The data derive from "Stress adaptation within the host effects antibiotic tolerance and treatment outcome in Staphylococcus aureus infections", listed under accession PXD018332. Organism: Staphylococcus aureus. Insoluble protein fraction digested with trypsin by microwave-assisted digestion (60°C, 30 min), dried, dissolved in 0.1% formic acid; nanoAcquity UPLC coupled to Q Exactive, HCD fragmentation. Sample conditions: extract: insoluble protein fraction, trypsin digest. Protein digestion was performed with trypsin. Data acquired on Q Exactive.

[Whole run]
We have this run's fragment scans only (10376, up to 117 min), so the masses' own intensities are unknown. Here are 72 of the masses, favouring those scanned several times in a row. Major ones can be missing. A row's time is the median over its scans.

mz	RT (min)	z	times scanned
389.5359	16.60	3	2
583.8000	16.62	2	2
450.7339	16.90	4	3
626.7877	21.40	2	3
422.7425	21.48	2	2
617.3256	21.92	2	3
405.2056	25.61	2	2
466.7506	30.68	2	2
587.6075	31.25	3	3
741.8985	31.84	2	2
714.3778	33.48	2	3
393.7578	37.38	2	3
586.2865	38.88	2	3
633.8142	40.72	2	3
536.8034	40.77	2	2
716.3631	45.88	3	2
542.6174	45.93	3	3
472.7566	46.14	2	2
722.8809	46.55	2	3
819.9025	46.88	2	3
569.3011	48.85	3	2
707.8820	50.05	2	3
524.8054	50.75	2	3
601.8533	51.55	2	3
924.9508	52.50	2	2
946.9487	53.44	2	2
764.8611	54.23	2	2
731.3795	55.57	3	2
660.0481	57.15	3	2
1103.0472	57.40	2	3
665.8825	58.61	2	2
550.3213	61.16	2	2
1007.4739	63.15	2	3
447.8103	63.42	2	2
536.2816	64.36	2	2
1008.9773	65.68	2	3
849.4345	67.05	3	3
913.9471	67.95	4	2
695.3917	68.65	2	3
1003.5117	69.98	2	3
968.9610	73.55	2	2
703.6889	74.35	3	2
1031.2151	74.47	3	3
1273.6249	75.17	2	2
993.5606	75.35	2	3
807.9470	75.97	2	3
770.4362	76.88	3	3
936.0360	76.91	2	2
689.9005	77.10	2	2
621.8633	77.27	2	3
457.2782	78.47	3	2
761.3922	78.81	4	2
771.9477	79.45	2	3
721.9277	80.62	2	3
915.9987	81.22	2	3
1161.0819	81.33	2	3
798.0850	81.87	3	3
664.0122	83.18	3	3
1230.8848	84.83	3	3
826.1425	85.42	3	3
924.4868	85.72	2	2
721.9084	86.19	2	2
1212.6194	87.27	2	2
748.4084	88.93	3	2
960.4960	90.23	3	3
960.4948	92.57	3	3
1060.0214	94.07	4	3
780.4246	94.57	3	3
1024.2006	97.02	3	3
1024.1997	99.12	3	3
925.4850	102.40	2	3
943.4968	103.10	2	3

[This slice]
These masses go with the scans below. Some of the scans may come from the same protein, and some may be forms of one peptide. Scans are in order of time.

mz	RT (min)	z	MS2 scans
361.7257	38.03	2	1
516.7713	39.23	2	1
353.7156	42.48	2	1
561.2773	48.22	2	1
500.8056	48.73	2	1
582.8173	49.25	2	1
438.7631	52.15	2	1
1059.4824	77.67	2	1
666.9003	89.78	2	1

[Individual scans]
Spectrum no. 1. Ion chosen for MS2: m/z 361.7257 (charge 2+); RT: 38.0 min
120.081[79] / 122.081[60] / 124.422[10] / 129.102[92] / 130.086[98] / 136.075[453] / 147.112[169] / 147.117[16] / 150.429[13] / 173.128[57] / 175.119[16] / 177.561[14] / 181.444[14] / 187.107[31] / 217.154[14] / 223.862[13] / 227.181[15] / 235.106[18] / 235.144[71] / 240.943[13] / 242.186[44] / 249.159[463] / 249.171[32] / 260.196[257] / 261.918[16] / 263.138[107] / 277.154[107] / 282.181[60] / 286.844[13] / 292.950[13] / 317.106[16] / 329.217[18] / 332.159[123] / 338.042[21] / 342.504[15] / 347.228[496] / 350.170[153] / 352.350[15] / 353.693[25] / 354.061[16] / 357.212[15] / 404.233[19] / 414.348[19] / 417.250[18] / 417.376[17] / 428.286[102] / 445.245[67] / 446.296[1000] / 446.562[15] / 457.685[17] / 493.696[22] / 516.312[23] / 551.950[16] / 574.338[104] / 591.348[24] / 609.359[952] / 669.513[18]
Best candidate: not identified

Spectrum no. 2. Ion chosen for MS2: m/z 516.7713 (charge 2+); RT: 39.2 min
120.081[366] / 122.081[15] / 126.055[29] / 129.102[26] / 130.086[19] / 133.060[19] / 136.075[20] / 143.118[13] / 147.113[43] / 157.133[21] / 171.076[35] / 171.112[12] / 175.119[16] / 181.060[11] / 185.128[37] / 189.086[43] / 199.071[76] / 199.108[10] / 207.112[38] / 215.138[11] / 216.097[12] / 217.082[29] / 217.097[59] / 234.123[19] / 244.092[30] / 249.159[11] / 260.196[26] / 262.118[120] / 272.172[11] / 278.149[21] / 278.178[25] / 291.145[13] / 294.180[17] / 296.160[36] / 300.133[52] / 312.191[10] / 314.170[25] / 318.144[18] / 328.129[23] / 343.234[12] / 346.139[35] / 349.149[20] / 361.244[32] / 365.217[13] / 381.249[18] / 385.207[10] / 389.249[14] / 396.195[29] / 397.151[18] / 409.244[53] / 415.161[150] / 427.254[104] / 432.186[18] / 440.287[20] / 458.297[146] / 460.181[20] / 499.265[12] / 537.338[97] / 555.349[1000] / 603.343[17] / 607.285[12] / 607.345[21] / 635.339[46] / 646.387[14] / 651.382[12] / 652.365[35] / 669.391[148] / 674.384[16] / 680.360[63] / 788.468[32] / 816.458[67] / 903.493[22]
Best candidate: ESFNPPTLK
Probability correct: 0.99
Peaks accounted for: y5 (555.349); immonium F (120.081); y6 (669.391); y4 (458.297); FN internal (262.118); y5-H2O (537.338); b2-H2O (199.071); y7 (816.458); PPTL internal (409.244); a2 (189.086); y1 (147.113); PPT internal (296.160); y6-NH3 (652.365); b3-H2O (346.139); y3 (361.244); b2 (217.082); y1-H2O (129.102); y2 (260.196); y5^2 (278.178); y8 (903.493); PPT-H2O internal (278.149); SFN internal (349.149); y4-H2O (440.287); b4-H2O (460.181); y1-NH3 (130.086); FN-CO internal (234.123); PTL-H2O internal (294.180); y3-H2O (343.234); PT-CO internal (171.112); y6-H2O (651.382); TL internal (215.138); PT internal (199.108); PTL internal (312.191)

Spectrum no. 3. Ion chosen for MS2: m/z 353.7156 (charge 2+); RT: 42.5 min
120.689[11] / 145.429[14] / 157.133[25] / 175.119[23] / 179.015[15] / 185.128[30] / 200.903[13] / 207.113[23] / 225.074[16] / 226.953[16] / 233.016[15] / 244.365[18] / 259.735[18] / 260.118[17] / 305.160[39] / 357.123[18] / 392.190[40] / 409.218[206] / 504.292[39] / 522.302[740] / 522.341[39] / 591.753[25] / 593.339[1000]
Best candidate: no reliable match

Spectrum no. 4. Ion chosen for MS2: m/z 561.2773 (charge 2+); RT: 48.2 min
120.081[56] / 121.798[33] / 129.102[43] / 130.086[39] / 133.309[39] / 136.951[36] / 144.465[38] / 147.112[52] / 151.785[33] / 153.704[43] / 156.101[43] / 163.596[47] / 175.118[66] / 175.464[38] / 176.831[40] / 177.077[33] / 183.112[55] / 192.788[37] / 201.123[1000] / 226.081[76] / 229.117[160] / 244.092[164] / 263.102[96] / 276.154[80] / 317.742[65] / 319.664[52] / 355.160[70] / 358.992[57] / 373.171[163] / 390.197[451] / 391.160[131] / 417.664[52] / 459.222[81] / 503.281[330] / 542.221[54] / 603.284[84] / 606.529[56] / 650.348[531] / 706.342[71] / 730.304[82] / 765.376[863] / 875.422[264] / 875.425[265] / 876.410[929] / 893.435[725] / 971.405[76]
Best candidate: DIQDFINEK
Probability correct: 0.99
Peaks accounted for: a2 (201.123); y7-NH3 (876.410); y6 (765.376); y7 (893.435); y5 (650.348); y3 (390.197); y4 (503.281); y7-H2O (875.425); QD internal (244.092); y3-NH3 (373.171); b2 (229.117); QDF internal (391.160); DF internal (263.102); y2 (276.154); immonium F (120.081); y1 (147.112); y1-H2O (129.102); y1-NH3 (130.086)

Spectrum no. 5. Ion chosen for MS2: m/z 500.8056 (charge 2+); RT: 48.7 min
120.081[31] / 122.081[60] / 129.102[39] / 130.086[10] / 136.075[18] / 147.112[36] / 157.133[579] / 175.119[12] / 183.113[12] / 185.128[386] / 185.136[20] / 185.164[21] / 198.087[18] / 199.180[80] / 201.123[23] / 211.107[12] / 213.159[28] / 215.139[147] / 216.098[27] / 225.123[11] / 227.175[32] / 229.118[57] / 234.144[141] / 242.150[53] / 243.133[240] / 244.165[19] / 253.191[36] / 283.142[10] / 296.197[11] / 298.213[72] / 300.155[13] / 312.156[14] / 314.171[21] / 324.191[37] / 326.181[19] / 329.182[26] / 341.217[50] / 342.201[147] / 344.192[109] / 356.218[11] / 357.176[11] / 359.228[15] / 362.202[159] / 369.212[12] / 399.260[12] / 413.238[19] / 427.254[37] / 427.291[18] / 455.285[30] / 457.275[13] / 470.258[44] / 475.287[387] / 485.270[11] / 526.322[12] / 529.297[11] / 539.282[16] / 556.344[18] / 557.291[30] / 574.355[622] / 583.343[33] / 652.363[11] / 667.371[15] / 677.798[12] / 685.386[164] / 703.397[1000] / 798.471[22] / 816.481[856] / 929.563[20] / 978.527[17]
Best candidate: ALIEVLQSK
Probability correct: 0.99
Peaks accounted for: y6 (703.397); y7 (816.481); y5 (574.355); a2 (157.133); y4 (475.287); b2 (185.128); IE internal (243.133); y6-H2O (685.386); y3 (362.202); IE-CO internal (215.139); IEV internal (342.201); y2 (234.144); y3-H2O (344.192); LI-CO internal (199.180); b3 (298.213); EV internal (229.118); LQ internal (242.150); VLQ internal (341.217); EVLQ internal (470.258); y1-H2O (129.102); b4 (427.254); IEV-H2O internal (324.191); y1 (147.112); LI internal (227.175); LIEV internal (455.285); VL internal (213.159); QS internal (216.098); LQS internal (329.182); EV-CO internal (201.123); y7-H2O (798.471); VL-CO internal (185.164); y8 (929.563); y5-H2O (556.344); QS-H2O internal (198.087); y4-H2O (457.275); a4 (399.260); EV-H2O internal (211.107); b5 (526.322); LIE internal (356.218); IE-H2O internal (225.123); y1-NH3 (130.086)

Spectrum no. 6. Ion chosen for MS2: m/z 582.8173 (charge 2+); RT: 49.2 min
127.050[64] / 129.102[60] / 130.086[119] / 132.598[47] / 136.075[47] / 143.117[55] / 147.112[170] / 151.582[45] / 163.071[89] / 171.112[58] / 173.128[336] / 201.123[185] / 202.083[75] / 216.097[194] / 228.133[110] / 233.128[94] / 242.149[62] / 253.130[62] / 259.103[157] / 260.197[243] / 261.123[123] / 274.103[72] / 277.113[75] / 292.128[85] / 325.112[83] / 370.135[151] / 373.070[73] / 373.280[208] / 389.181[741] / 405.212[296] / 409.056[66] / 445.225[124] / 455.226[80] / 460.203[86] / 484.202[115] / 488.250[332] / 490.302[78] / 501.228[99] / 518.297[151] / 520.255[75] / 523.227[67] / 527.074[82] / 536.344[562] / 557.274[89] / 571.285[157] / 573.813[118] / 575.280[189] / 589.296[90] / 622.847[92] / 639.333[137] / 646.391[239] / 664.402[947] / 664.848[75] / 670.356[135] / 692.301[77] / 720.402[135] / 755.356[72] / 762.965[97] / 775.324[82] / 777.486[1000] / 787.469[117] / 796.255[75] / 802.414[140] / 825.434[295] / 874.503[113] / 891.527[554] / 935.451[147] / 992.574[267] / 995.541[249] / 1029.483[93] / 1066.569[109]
Best candidate: GDTNIQYLLK
Probability correct: 0.99
Peaks accounted for: y6 (777.486); y5 (664.402); y4 (536.344); y7 (891.527); IQY internal (405.212); y8 (992.574); y2 (260.197); y3 (373.280); TN internal (216.097); y1 (147.112); b4-H2O (370.135); IQYL internal (518.297); y1-NH3 (130.086); p-H2O^2 (573.813); b5-NH3 (484.202); y7-NH3 (874.503); NI internal (228.133); b5 (501.228); QY internal (292.128); b7-NH3 (775.324); b3 (274.103); IQ internal (242.149); y1-H2O (129.102); immonium Y (136.075)

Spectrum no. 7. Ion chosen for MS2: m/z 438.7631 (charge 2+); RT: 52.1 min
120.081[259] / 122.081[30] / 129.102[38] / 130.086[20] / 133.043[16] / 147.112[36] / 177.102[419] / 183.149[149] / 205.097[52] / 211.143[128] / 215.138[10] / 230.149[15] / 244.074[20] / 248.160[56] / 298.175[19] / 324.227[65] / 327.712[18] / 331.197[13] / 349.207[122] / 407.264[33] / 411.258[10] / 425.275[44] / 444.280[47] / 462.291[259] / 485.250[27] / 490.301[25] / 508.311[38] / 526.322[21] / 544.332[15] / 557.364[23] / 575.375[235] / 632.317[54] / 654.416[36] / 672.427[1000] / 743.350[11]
Best candidate: GFPLLTTK
Probability correct: 0.99
Peaks accounted for: y6 (672.427); a2 (177.102); immonium F (120.081); y4 (462.291); y5 (575.375); PL-CO internal (183.149); PL internal (211.143); y3 (349.207); PLL internal (324.227); y2 (248.160); b2 (205.097); y4-H2O (444.280); PLLT internal (425.275); y1-H2O (129.102); y1 (147.112); y6-H2O (654.416); y5-H2O (557.364); PLLTT internal (526.322); y1-NH3 (130.086); y6-H2O^2 (327.712); y2-H2O (230.149); y3-H2O (331.197); LT internal (215.138)

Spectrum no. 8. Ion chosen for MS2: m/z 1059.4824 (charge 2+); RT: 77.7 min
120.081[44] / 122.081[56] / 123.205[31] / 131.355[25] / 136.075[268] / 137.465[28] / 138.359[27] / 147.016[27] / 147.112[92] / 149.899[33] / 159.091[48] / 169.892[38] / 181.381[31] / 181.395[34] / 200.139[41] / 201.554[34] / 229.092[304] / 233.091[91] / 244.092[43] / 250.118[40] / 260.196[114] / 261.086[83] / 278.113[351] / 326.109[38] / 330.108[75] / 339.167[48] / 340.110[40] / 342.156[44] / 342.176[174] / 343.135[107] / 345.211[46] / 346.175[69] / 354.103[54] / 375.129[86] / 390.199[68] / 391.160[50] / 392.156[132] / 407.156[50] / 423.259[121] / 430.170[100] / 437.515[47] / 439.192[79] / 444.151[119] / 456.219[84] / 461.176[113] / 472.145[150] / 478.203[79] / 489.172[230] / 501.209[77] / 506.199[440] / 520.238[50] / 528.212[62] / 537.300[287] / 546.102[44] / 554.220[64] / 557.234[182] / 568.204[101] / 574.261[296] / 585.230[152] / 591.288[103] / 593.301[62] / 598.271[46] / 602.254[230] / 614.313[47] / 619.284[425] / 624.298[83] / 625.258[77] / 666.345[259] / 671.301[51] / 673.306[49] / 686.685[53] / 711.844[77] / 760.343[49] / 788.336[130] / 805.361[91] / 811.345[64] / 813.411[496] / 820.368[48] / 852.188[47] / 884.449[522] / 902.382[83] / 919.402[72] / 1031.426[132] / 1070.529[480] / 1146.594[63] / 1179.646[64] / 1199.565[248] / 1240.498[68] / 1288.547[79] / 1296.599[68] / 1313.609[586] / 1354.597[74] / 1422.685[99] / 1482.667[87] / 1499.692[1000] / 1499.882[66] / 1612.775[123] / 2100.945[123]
Best candidate: YNNNIWNEWAFENYIK
Probability correct: 0.90
Peaks accounted for: y11 (1499.692); y10 (1313.609); y7 (884.449); y6 (813.411); y8 (1070.529); b4 (506.199); b5 (619.284); b2 (278.113); NN internal (229.092); y4 (537.300); immonium Y (136.075); y5 (666.345); y9 (1199.565); b4-NH3 (489.172); b5-NH3 (602.254); NNI internal (342.176); b8-NH3 (1031.426); b3 (392.156); b6-NH3 (788.336); y12 (1612.775); y3 (423.259); y2 (260.196); NNN internal (343.135); y9-H2O^2 (591.288); WNE internal (430.170); y1 (147.112); b6 (805.361); y11-NH3 (1482.667); b3-NH3 (375.129); NNNI internal (456.219); b2-NH3 (261.086); b7-NH3 (902.382); a4 (478.203); NEWA internal (501.209); b7 (919.402); FENY internal (554.220); FEN internal (391.160); ENY internal (407.156); ENYI internal (520.238); immonium W (159.091); immonium F (120.081); NE internal (244.092); a2 (250.118)

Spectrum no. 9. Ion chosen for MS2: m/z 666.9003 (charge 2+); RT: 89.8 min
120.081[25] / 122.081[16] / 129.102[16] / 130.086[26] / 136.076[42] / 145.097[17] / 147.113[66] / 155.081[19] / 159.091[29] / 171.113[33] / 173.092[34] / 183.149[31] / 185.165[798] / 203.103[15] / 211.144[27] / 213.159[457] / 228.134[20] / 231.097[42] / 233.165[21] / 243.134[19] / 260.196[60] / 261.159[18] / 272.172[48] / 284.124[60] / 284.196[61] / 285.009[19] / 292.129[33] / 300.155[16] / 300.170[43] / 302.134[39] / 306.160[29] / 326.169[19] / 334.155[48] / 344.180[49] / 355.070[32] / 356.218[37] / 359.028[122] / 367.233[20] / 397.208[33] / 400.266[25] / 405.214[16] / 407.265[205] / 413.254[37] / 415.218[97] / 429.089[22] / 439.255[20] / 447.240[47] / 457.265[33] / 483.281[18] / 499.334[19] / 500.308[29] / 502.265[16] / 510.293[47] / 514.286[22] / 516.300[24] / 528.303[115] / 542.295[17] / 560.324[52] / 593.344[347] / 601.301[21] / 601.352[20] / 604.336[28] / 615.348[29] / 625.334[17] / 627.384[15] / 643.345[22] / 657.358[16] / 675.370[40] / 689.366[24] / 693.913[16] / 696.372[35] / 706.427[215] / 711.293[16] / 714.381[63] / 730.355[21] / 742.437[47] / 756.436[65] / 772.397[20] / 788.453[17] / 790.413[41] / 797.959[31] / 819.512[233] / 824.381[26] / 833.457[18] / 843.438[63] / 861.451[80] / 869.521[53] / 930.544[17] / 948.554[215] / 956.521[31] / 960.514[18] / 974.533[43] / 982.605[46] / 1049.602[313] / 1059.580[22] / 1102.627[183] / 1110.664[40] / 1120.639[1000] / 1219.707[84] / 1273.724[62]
Best candidate: LVATELLWFIK
Probability correct: 0.99
Peaks accounted for: y9 (1120.639); a2 (185.165); b2 (213.159); y4 (593.344); y8 (1049.602); y6 (819.512); y5 (706.427); y7 (948.554); y3 (407.265); y9-H2O (1102.627); ATEL internal (415.218); y10 (1219.707); y1 (147.113); b3 (284.196); y2 (260.196); ATE-H2O internal (284.124); LLWF internal (560.324); TEL internal (344.180); WF internal (334.155); LWF internal (447.240); LW internal (300.170); TE internal (231.097); ATE internal (302.134); LLW internal (413.254); ELL internal (356.218); AT internal (173.092); TELL internal (457.265); VA internal (171.113); WF-CO internal (306.160); immonium W (159.091); y1-NH3 (130.086); immonium F (120.081); y8-H2O^2 (516.300); b5 (514.286); FI-CO internal (233.165); b4-H2O (367.233); y10-H2O^2 (601.352); AT-H2O internal (155.081); EL internal (243.134); TEL-H2O internal (326.169); FI internal (261.159); AT-CO internal (145.097); ELLW internal (542.295); y7-H2O (930.544); y1-H2O (129.102); TE-CO internal (203.103)

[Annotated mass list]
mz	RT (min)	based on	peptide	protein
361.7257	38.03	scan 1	unlabelled	-
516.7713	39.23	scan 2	ESFNPPTLK	thyA
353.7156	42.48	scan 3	unlabelled	-
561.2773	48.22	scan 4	DIQDFINEK	Lipoprotein (A0A5S9ETG3)
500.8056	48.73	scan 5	ALIEVLQSK	Lipoprotein (A0A5S9ETG3)
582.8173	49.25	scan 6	GDTNIQYLLK	thyA
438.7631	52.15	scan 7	GFPLLTTK	thyA
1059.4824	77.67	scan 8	YNNNIWNEWAFENYIK	thyA
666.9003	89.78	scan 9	LVATELLWFIK	thyA

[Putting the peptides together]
- Scans 2, 6, 7, 8 and 9: 5 peptides of Thymidylate synthase (thyA, P67046). These scans cover residues 46-53, 59-95 and 278-286 of its 318 residues.
- Scans 4 and 5: 2 peptides of Lipoprotein (TMSFP482_07780, A0A5S9ETG3). These scans cover residues 247-264 of its 273 residues.